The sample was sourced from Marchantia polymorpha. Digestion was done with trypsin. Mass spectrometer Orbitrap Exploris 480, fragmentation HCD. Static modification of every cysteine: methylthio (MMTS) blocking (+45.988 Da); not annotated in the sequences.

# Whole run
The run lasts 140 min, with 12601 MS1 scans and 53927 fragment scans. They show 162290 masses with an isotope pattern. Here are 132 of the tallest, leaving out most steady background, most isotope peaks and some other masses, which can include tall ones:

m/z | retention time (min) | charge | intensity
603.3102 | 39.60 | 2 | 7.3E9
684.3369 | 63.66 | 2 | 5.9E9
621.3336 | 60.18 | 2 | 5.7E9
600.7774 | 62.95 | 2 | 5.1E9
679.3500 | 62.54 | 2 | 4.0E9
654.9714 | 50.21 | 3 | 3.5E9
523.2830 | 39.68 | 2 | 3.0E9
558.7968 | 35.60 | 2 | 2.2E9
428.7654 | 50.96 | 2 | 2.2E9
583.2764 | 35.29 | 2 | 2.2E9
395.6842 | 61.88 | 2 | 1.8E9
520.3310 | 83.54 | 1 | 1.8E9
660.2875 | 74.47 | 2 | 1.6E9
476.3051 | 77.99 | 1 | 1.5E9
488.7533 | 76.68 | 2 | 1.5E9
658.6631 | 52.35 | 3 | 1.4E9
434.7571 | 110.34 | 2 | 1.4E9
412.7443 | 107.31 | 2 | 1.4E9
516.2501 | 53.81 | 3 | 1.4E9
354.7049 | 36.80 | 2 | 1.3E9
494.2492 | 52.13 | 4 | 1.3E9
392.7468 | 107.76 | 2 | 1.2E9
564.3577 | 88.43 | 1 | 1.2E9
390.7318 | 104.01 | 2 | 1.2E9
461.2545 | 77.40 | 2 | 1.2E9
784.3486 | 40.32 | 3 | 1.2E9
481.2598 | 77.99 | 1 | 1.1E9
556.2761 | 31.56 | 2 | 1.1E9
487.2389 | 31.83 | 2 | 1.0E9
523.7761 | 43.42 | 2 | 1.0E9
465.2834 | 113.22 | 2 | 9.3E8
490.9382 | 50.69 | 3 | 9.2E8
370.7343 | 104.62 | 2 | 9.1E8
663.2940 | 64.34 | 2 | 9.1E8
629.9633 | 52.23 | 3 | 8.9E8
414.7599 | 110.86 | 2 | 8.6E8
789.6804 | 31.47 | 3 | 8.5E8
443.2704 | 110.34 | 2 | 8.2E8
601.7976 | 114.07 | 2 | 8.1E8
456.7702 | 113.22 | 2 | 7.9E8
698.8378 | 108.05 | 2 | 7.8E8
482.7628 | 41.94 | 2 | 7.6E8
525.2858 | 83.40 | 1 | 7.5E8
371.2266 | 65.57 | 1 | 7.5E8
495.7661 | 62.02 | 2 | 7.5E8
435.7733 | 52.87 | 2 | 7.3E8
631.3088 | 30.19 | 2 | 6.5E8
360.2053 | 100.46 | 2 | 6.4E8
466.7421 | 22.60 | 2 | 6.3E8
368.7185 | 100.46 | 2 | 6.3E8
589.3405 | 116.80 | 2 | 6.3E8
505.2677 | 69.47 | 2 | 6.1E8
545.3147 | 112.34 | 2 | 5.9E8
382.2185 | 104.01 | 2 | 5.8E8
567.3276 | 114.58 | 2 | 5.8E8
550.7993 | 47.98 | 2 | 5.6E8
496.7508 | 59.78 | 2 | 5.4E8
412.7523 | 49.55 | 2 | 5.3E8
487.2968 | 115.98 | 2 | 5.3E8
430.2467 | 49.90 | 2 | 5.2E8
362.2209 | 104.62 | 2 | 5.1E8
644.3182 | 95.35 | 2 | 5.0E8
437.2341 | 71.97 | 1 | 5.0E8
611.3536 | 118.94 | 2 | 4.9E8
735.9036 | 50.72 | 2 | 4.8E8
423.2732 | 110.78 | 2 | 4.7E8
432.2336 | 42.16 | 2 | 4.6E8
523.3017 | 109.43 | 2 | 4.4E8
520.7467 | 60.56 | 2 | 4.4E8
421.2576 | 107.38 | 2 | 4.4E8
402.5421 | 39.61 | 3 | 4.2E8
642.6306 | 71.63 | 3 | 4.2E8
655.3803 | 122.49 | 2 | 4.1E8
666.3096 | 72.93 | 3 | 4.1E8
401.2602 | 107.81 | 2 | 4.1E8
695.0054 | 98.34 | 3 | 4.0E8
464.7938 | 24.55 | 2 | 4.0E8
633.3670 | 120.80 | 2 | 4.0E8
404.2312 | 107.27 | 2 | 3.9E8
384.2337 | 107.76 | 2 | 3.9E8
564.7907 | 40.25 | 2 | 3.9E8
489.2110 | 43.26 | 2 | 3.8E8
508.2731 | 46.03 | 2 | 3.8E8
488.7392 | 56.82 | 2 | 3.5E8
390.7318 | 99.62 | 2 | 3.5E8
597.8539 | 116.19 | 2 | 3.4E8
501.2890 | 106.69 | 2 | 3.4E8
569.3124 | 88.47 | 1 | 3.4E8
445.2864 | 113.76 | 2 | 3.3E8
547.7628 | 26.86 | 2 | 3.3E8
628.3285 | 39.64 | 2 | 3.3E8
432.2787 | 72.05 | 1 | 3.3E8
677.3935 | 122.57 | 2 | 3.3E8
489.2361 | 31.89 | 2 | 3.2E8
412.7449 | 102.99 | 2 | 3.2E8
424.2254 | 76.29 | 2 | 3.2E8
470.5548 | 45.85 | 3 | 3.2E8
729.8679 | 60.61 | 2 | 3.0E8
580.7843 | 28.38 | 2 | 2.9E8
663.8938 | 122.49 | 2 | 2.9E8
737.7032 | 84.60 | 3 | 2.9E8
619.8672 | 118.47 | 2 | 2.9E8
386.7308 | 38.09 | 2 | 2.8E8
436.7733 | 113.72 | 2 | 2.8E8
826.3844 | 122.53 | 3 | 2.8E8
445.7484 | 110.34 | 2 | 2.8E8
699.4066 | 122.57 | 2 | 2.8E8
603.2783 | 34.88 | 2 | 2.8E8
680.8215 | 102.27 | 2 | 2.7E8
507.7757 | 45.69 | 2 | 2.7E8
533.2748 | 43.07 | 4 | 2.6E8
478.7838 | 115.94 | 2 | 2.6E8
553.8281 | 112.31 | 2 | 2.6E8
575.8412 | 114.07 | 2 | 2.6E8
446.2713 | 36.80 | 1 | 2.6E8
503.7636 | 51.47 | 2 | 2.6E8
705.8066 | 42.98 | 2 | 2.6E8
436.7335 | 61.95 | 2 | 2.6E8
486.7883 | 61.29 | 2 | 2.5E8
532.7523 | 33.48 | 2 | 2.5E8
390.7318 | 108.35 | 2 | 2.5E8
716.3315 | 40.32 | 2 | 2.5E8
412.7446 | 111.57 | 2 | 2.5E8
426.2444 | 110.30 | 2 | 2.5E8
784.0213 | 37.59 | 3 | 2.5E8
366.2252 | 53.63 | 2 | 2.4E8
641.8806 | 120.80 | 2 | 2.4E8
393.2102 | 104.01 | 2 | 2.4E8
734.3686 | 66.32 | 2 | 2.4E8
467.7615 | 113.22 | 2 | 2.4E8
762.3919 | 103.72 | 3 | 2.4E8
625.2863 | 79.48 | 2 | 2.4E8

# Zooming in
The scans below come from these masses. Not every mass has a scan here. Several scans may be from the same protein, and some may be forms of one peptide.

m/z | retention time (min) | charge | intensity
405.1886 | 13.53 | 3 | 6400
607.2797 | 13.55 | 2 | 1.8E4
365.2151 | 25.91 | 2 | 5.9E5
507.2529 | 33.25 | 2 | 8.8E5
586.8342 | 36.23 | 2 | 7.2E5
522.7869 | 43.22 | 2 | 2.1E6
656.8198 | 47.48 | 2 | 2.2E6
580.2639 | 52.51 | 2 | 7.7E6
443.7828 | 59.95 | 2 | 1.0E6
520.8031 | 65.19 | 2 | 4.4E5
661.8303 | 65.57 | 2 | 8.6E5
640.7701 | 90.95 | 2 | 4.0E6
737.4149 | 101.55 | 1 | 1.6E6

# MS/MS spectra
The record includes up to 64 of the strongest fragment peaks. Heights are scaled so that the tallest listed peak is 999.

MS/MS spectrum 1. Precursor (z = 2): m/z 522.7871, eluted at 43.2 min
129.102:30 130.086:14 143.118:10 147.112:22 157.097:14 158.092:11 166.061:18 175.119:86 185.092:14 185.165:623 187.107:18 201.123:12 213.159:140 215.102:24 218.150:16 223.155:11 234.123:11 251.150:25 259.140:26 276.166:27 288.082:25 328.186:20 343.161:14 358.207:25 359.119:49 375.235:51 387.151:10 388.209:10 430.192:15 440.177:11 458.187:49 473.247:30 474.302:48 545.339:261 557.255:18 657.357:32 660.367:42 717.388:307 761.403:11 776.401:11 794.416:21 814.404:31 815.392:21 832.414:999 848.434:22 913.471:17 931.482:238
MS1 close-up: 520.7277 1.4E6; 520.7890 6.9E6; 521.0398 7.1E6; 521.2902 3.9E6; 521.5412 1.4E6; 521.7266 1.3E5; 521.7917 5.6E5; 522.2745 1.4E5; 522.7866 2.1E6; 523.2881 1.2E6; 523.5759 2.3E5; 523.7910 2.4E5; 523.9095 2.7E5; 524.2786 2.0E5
Marked peaks: [(175.119, "y1 +R"), (276.166, "y2 +T"), (375.235, "y3 +V"), (474.302, "y4 +V"), (545.339, "y5 +A"), (660.367, "y6 +D"), (717.388, "y7 +G"), (832.414, "y8 +D"), (931.482, "y9 +V"), (213.159, "b2 +IV"), (328.186, "b3 +D"), (158.092, "y1-NH3"), (259.140, "y2-NH3"), (358.207, "y3-NH3"), (814.404, "y8-H2O"), (815.392, "y8-NH3"), (913.471, "y9-H2O"), (185.165, "a2"), (187.107, "int(VD-CO)"), (201.123, "int(VT)"), (215.102, "int(VD)"), (288.082, "int(DGD)"), (343.161, "int(GDAV)"), (359.119, "int(DGDA)"), (387.151, "int(VDGD)")]
Candidate: IVDGDAVVTR - 99%
Protein: AAA+ ATPase domain-containing protein (AXG93_2016s1270, A0A176VWR6)

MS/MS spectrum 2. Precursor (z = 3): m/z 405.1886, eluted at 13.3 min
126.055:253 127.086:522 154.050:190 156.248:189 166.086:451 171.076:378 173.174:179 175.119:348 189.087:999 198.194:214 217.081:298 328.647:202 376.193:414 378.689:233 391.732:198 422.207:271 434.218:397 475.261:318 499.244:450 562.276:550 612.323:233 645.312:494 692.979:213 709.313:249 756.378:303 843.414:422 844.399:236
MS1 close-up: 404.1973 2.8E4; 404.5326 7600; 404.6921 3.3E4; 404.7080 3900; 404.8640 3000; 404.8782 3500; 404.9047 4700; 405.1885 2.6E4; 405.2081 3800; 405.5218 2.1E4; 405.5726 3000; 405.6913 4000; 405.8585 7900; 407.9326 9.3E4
Marked peaks: [(175.119, "y1 +R"), (376.193, "y4 +GSG"), (475.261, "y5 +V"), (612.323, "y6 +H"), (756.378, "y8 +SG"), (378.689, "y8^2+"), (843.414, "y9 +S"), (422.207, "y9^2+"), (499.244, "y11^2+ +GP"), (217.081, "b2 +SE"), (189.087, "a2")]
Candidate: SEGPSSGHVGSGR - 99%
Protein: C3H1-type domain-containing protein (AXG93_3661s1340, A0A176VJI4)

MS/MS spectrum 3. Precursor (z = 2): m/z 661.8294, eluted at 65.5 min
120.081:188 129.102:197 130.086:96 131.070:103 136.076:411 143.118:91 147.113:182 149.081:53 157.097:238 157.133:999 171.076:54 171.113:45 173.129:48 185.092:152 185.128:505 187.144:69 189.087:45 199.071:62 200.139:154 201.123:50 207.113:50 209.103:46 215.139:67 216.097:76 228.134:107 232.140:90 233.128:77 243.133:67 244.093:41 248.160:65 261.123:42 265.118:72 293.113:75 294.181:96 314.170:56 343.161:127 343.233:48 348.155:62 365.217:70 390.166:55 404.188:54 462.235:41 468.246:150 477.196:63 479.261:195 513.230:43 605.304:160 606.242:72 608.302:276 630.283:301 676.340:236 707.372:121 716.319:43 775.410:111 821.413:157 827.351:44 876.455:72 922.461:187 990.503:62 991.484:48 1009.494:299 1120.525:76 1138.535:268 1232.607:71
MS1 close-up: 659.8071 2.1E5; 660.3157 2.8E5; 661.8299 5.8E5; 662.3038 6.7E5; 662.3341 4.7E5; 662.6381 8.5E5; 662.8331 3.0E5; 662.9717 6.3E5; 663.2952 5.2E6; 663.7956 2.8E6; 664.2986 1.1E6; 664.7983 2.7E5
Marked peaks: [(147.113, "y1 +K"), (294.181, "y2 +F"), (365.217, "y3 +A"), (479.261, "y4 +N"), (608.302, "y5 +E"), (707.372, "y6 +V"), (821.413, "y7 +N"), (922.461, "y8 +T"), (1009.494, "y9 +S"), (1138.535, "y10 +E"), (185.128, "b2 +AL"), (314.170, "b3 +E"), (129.102, "y1-H2O"), (130.086, "y1-NH3"), (462.235, "y4-NH3"), (991.484, "y9-H2O"), (1120.525, "y10-H2O"), (157.133, "a2"), (171.076, "int(ST-H2O)"), (189.087, "int(ST)"), (215.139, "int(LE-CO)"), (216.097, "int(TN)"), (243.133, "int(LE)"), (244.093, "int(EN)"), (343.161, "int(NVE)"), (120.081, "imm. F")]
Candidate: ALESTNVENAFK - 99%
Protein: Uncharacterized protein (AXG93_3084s1050, A0A176VMB7)

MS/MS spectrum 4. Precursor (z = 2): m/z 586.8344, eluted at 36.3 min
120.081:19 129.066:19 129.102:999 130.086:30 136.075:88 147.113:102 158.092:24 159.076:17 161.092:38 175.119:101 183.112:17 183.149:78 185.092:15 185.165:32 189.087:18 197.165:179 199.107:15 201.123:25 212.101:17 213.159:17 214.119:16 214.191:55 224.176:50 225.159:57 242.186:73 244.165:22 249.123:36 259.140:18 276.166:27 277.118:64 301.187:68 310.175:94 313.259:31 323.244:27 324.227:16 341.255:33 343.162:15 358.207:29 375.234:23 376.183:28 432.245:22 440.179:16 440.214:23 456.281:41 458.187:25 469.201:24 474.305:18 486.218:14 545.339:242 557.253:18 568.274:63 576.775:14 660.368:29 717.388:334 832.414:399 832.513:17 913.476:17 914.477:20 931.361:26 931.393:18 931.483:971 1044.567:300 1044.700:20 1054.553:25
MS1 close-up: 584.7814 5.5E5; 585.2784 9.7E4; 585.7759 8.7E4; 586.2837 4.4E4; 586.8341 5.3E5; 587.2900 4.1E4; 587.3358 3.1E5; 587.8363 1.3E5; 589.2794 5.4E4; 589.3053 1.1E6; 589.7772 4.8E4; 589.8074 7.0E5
Compared with scan 1, this peptide measures about 128.09 Da heavier. The peaks in common include scan 1's y2, y3, y4, y5, y6, y7, y8 and y9. Moved by the same mass: scan 1's b2 to 341.255 (b3 here), b3 to 456.281 (b4 here).
Marked peaks: [(175.119, "y1 +R"), (276.166, "y2 +T"), (375.234, "y3 +V"), (474.305, "y4 +V"), (545.339, "y5 +A"), (660.368, "y6 +D"), (717.388, "y7 +G"), (832.414, "y8 +D"), (931.483, "y9 +V"), (1044.567, "y10 +I"), (242.186, "b2 +KI"), (341.255, "b3 +V"), (456.281, "b4 +D"), (158.092, "y1-NH3"), (259.140, "y2-NH3"), (358.207, "y3-NH3"), (913.476, "y9-H2O"), (224.176, "b2-H2O"), (225.159, "b2-NH3"), (323.244, "b3-H2O"), (324.227, "b3-NH3"), (214.191, "a2"), (313.259, "a3"), (183.112, "int(VT-H2O)"), (185.165, "int(IV-CO)"), (201.123, "int(VT)"), (213.159, "int(IV)"), (343.162, "int(GDAV)")]
Candidate: KIVDGDAVVTR - 99%
Protein: AAA+ ATPase domain-containing protein (AXG93_2016s1270, A0A176VWR6)

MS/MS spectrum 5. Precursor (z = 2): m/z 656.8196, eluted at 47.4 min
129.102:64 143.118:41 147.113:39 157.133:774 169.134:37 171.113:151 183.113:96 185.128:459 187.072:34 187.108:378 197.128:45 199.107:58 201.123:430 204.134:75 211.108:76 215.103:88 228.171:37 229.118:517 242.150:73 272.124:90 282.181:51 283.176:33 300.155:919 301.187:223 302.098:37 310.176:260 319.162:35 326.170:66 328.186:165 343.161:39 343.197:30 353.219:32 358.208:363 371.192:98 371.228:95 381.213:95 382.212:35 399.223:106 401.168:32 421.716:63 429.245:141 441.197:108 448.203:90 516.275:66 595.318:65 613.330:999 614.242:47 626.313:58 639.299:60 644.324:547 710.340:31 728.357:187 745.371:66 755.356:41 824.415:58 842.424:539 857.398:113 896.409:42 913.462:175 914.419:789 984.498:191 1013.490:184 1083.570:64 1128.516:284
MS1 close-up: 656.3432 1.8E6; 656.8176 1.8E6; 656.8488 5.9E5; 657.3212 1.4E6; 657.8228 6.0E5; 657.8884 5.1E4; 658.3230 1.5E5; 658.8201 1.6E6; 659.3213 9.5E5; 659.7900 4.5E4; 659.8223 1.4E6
Marked peaks: [(147.113, "y1 +K"), (204.134, "y2 +G"), (301.187, "y3 +P"), (358.208, "y4 +G"), (429.245, "y5 +A"), (516.275, "y6 +S"), (613.330, "y7 +P"), (728.357, "y8 +D"), (857.398, "y9 +E"), (914.419, "y10 +G"), (1013.490, "y11 +V"), (1128.516, "y12 +D"), (185.128, "b2 +AL"), (300.155, "b3 +D"), (399.223, "b4 +V"), (129.102, "y1-H2O"), (187.108, "y2-NH3"), (283.176, "y3-H2O"), (595.318, "y7-H2O"), (710.340, "y8-H2O"), (896.409, "y10-H2O"), (381.213, "b4-H2O"), (157.133, "a2"), (371.228, "a4"), (187.072, "int(GE)"), (201.123, "int(LD-CO)"), (215.103, "int(DV)"), (229.118, "int(LD)"), (272.124, "int(DVG)"), (302.098, "int(GED)"), (328.186, "int(LDV)"), (401.168, "int(DVGE)")]
Candidate: ALDVGEDPSAGPGK - 99%
Protein: Uncharacterized protein (AXG93_3084s1050, A0A176VMB7)

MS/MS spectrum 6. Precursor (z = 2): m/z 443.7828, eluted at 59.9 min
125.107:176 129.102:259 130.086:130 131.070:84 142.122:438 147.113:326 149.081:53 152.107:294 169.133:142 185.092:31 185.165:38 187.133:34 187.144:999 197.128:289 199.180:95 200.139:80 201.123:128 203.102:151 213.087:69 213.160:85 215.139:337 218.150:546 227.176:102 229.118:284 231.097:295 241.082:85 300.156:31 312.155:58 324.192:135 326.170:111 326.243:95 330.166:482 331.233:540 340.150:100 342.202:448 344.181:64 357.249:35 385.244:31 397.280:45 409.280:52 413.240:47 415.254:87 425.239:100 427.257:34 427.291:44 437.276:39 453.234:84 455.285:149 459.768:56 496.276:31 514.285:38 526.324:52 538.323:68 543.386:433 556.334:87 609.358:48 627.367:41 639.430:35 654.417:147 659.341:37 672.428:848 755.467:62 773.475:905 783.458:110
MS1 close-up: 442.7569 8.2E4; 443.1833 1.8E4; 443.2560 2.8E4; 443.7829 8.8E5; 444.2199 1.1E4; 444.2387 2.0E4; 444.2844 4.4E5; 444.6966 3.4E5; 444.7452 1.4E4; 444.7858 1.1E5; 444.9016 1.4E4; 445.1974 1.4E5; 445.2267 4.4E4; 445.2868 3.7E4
Marked peaks: [(147.113, "y1 +K"), (218.150, "y2 +A"), (331.233, "y3 +L"), (543.386, "y5 +VL"), (672.428, "y6 +E"), (773.475, "y7 +T"), (215.139, "b2 +LT"), (344.181, "b3 +E"), (556.334, "b5 +VL"), (129.102, "y1-H2O"), (130.086, "y1-NH3"), (200.139, "y2-H2O"), (201.123, "y2-NH3"), (427.291, "y4-NH3"), (654.417, "y6-H2O"), (755.467, "y7-H2O"), (197.128, "b2-H2O"), (326.170, "b3-H2O"), (425.239, "b4-H2O"), (538.323, "b5-H2O"), (187.144, "a2"), (185.165, "int(VL-CO)"), (199.180, "int(LL-CO)"), (203.102, "int(TE-CO)"), (213.087, "int(TE-H2O)"), (213.160, "int(VL)"), (227.176, "int(LL)"), (229.118, "int(EV)"), (231.097, "int(TE)"), (312.155, "int(TEV-H2O)"), (324.192, "int(EVL-H2O)"), (326.243, "int(VLL)"), (330.166, "int(TEV)"), (342.202, "int(EVL)"), (397.280, "int(VLLA)"), (455.285, "int(EVLL)")]
Candidate: LTEVLLAK - 99%
Protein: AAA+ ATPase domain-containing protein (AXG93_2016s1270, A0A176VWR6)

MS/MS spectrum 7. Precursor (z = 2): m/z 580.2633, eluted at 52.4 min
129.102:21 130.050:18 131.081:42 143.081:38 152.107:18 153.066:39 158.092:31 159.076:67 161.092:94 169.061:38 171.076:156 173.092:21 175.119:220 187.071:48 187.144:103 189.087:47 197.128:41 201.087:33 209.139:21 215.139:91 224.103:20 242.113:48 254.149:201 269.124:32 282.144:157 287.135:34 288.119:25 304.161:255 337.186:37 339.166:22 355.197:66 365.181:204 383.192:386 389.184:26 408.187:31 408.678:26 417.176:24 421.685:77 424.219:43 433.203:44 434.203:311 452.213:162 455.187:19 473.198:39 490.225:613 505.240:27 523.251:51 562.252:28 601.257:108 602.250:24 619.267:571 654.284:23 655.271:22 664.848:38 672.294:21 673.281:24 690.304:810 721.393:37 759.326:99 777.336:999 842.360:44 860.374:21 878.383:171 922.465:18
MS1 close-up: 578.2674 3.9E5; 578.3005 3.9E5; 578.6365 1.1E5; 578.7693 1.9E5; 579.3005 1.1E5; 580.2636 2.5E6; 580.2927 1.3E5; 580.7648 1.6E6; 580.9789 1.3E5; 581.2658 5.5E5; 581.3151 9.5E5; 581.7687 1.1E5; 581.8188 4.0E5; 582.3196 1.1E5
Marked peaks: [(175.119, "y1 +R"), (304.161, "y2 +E"), (433.203, "y3 +E"), (490.225, "y4 +G"), (619.267, "y5 +E"), (690.304, "y6 +A"), (777.336, "y7 +S"), (878.383, "y8 +T"), (169.061, "b2 +[Gln->pyro-Glu]-QG"), (282.144, "b3 +L"), (383.192, "b4 +T"), (158.092, "y1-NH3"), (287.135, "y2-NH3"), (473.198, "y4-NH3"), (601.257, "y5-H2O"), (672.294, "y6-H2O"), (673.281, "y6-NH3"), (759.326, "y7-H2O"), (860.374, "y8-H2O"), (365.181, "b4-H2O"), (452.213, "b5-H2O"), (523.251, "b6-H2O"), (254.149, "a3"), (355.197, "a4"), (131.081, "int(SA-CO)"), (159.076, "int(SA)"), (161.092, "int(TS-CO)"), (171.076, "int(TS-H2O)"), (173.092, "int(AE-CO)"), (187.071, "int(EG)"), (187.144, "int(LT-CO)"), (189.087, "int(TS)"), (197.128, "int(LT-H2O)"), (201.087, "int(AE)"), (215.139, "int(LT)"), (288.119, "int(SAE)")]
Candidate: [Gln->pyro-Glu]-QGLTSAEGEER - 99%
Protein: Plasma membrane ATPase (AXG93_1731s1010, A0A176VW81)

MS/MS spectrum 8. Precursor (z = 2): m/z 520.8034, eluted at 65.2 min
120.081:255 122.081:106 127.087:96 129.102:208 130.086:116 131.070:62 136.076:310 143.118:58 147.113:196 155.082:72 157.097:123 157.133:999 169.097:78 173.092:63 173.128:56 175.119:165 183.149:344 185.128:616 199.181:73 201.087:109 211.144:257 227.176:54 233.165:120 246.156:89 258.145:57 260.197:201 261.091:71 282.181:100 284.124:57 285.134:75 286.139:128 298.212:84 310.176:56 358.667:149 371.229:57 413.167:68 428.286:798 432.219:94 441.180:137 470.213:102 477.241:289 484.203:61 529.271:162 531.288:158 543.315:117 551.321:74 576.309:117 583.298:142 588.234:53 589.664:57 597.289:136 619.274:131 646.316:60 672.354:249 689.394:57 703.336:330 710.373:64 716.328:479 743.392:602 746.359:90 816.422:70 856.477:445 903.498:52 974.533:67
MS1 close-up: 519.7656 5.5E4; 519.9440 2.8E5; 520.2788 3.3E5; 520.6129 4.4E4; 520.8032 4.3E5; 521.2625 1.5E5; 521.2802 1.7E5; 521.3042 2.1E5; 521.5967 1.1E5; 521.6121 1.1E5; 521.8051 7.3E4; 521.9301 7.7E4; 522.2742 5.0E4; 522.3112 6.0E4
Marked peaks: [(147.113, "y1 +K"), (260.197, "y2 +L"), (428.286, "y4 +PA"), (543.315, "y5 +D"), (672.354, "y6 +E"), (743.392, "y7 +A"), (856.477, "y8 +L"), (185.128, "b2 +AL"), (298.212, "b3 +L"), (710.373, "b7"), (129.102, "y1-H2O"), (130.086, "y1-NH3"), (157.133, "a2"), (169.097, "int(PA)"), (173.092, "int(AE-CO)"), (199.181, "int(LL-CO)"), (201.087, "int(AE)"), (227.176, "int(LL)"), (282.181, "int(PAL)"), (284.124, "int(DPA)"), (413.167, "int(AEDP)")]
Candidate: ALLAEDPALK - 99%
Protein: Uncharacterized protein (AXG93_698s1210, A0A176VG82)

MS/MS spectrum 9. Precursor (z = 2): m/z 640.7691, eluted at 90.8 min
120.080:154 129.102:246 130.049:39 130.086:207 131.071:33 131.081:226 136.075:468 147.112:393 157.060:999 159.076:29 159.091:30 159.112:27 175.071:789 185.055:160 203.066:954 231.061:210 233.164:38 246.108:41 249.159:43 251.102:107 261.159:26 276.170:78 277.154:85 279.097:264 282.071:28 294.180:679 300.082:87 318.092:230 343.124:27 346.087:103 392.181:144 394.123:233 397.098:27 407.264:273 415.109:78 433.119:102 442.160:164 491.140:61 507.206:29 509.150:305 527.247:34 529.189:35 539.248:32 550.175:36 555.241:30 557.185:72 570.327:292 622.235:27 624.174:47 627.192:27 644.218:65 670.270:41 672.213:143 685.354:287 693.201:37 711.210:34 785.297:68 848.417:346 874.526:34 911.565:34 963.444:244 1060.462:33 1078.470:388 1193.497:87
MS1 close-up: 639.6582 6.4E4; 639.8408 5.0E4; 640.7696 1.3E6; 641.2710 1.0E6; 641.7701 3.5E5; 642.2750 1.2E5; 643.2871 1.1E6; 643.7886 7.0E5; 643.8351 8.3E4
Marked peaks: [(147.112, "y1 +K"), (294.180, "y2 +F"), (407.264, "y3 +L"), (570.327, "y4 +Y"), (685.354, "y5 +D"), (848.417, "y6 +Y"), (963.444, "y7 +D"), (1078.470, "y8 +D"), (1193.497, "y9 +D"), (203.066, "b2 +SD"), (318.092, "b3 +D"), (433.119, "b4 +D"), (711.210, "b6 +YD"), (129.102, "y1-H2O"), (130.086, "y1-NH3"), (276.170, "y2-H2O"), (277.154, "y2-NH3"), (1060.462, "y8-H2O"), (185.055, "b2-H2O"), (300.082, "b3-H2O"), (415.109, "b4-H2O"), (693.201, "b6-H2O"), (175.071, "a2"), (231.061, "int(DD)"), (233.164, "int(LF-CO)"), (251.102, "int(DY-CO)"), (261.159, "int(LF)"), (279.097, "int(DY)"), (346.087, "int(DDD)"), (392.181, "int(DYL)"), (394.123, "int(DDY)"), (442.160, "int(YDY)"), (509.150, "int(DDDY)"), (539.248, "int(DYLF)"), (555.241, "int(YDYL)"), (557.185, "int(DYDY)"), (120.080, "imm. F"), (136.075, "imm. Y")]
Candidate: SDDDYDYLFK - 99%
Protein: Uncharacterized protein (AXG93_3084s1050, A0A176VMB7)

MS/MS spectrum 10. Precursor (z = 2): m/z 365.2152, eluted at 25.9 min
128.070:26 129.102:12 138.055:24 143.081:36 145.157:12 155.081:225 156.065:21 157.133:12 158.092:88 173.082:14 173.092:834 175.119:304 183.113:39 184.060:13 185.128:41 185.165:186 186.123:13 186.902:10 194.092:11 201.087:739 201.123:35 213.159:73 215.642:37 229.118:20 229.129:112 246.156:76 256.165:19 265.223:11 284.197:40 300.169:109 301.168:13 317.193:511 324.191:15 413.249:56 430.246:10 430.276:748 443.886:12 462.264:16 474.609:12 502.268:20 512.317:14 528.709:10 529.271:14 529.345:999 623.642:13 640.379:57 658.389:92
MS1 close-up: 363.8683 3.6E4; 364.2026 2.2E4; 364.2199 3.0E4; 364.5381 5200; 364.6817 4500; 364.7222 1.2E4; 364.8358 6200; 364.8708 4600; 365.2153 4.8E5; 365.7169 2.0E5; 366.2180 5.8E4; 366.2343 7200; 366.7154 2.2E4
Marked peaks: [(175.119, "y1 +R"), (246.156, "y2 +A"), (317.193, "y3 +A"), (430.276, "y4 +I"), (215.642, "y4^2+"), (529.345, "y5 +V"), (658.389, "y6 +E"), (201.087, "b2 +AE"), (158.092, "y1-NH3"), (229.129, "y2-NH3"), (300.169, "y3-NH3"), (413.249, "y4-NH3"), (512.317, "y5-NH3"), (640.379, "y6-H2O"), (173.092, "a2"), (143.081, "int(AA)"), (157.133, "int(IA-CO)"), (185.128, "int(IA)"), (185.165, "int(VI-CO)"), (201.123, "int(EV-CO)"), (213.159, "int(VI)"), (229.118, "int(EV)"), (256.165, "int(IAA)"), (284.197, "int(VIA)")]
Candidate: AEVIAAR - 95%
Protein: AAA+ ATPase domain-containing protein (AXG93_2016s1270, A0A176VWR6)

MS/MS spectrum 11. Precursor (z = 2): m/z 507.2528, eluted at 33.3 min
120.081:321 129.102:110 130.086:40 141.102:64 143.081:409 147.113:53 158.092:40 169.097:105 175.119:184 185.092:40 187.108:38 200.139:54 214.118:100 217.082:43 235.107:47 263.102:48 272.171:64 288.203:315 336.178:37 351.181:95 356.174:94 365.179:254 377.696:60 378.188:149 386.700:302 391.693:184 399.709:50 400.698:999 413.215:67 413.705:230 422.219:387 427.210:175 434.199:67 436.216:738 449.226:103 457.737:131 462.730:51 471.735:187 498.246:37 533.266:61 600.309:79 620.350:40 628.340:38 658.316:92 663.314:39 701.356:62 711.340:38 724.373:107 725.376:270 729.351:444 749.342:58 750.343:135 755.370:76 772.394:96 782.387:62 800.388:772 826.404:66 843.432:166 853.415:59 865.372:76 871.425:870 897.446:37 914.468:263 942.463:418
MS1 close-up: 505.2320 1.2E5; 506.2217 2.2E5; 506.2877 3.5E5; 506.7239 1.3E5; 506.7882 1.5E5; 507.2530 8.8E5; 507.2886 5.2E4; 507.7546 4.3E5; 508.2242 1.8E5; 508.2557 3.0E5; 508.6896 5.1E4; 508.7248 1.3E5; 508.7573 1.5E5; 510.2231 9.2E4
Marked peaks: [(175.119, "y1 +R"), (658.316, "y6"), (729.351, "y7 +A"), (365.179, "y7^2+"), (800.388, "y8 +A"), (400.698, "y8^2+"), (871.425, "y9 +A"), (436.216, "y9^2+"), (942.463, "y10 +A"), (471.735, "y10^2+"), (143.081, "b2 +AA"), (214.118, "b3 +A"), (158.092, "y1-NH3"), (711.340, "y7-H2O"), (356.174, "y7-H2O^2+"), (391.693, "y8-H2O^2+"), (853.415, "y9-H2O"), (427.210, "y9-H2O^2+"), (462.730, "y10-H2O^2+"), (498.246, "parent-H2O^2+")]
Candidate: AAAAAAAEPDR - 99%
Protein: Uncharacterized protein (AXG93_2912s1460, A0A176WIY5)

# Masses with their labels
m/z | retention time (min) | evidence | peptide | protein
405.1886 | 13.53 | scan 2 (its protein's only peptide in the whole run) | SEGPSSGHVGSGR | C3H1-type domain-containing protein (A0A176VJI4) (rests on one peptide)
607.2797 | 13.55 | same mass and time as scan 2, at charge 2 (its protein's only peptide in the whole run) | SEGPSSGHVGSGR | C3H1-type domain-containing protein (A0A176VJI4) (rests on one peptide)
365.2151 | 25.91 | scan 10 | AEVIAAR | AAA+ ATPase domain-containing protein (A0A176VWR6)
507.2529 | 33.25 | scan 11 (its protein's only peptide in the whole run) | AAAAAAAEPDR | Uncharacterized protein (A0A176WIY5) (rests on one peptide)
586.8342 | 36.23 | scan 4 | KIVDGDAVVTR | AAA+ ATPase domain-containing protein (A0A176VWR6)
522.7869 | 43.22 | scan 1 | IVDGDAVVTR | AAA+ ATPase domain-containing protein (A0A176VWR6)
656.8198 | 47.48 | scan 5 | ALDVGEDPSAGPGK | Uncharacterized protein (A0A176VMB7)
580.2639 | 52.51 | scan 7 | [Gln->pyro-Glu]-QGLTSAEGEER | Plasma membrane ATPase (A0A176VW81)
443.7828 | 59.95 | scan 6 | LTEVLLAK | AAA+ ATPase domain-containing protein (A0A176VWR6)
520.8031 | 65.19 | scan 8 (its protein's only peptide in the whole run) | ALLAEDPALK | Uncharacterized protein (A0A176VG82) (rests on one peptide)
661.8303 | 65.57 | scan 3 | ALESTNVENAFK | Uncharacterized protein (A0A176VMB7)
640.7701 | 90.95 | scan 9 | SDDDYDYLFK | Uncharacterized protein (A0A176VMB7)
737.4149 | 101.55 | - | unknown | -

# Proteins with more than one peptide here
- Scans 1, 4, 6 and 10: 4 peptides of AAA+ ATPase domain-containing protein (AXG93_2016s1270, A0A176VWR6). These scans cover residues 297-307, 331-337 and 1022-1029 of its 1090 residues.
- Scans 3, 5 and 9: 3 peptides of Uncharacterized protein (AXG93_3084s1050, A0A176VMB7). These scans cover residues 5-14, 184-195 and 209-222 of its 245 residues.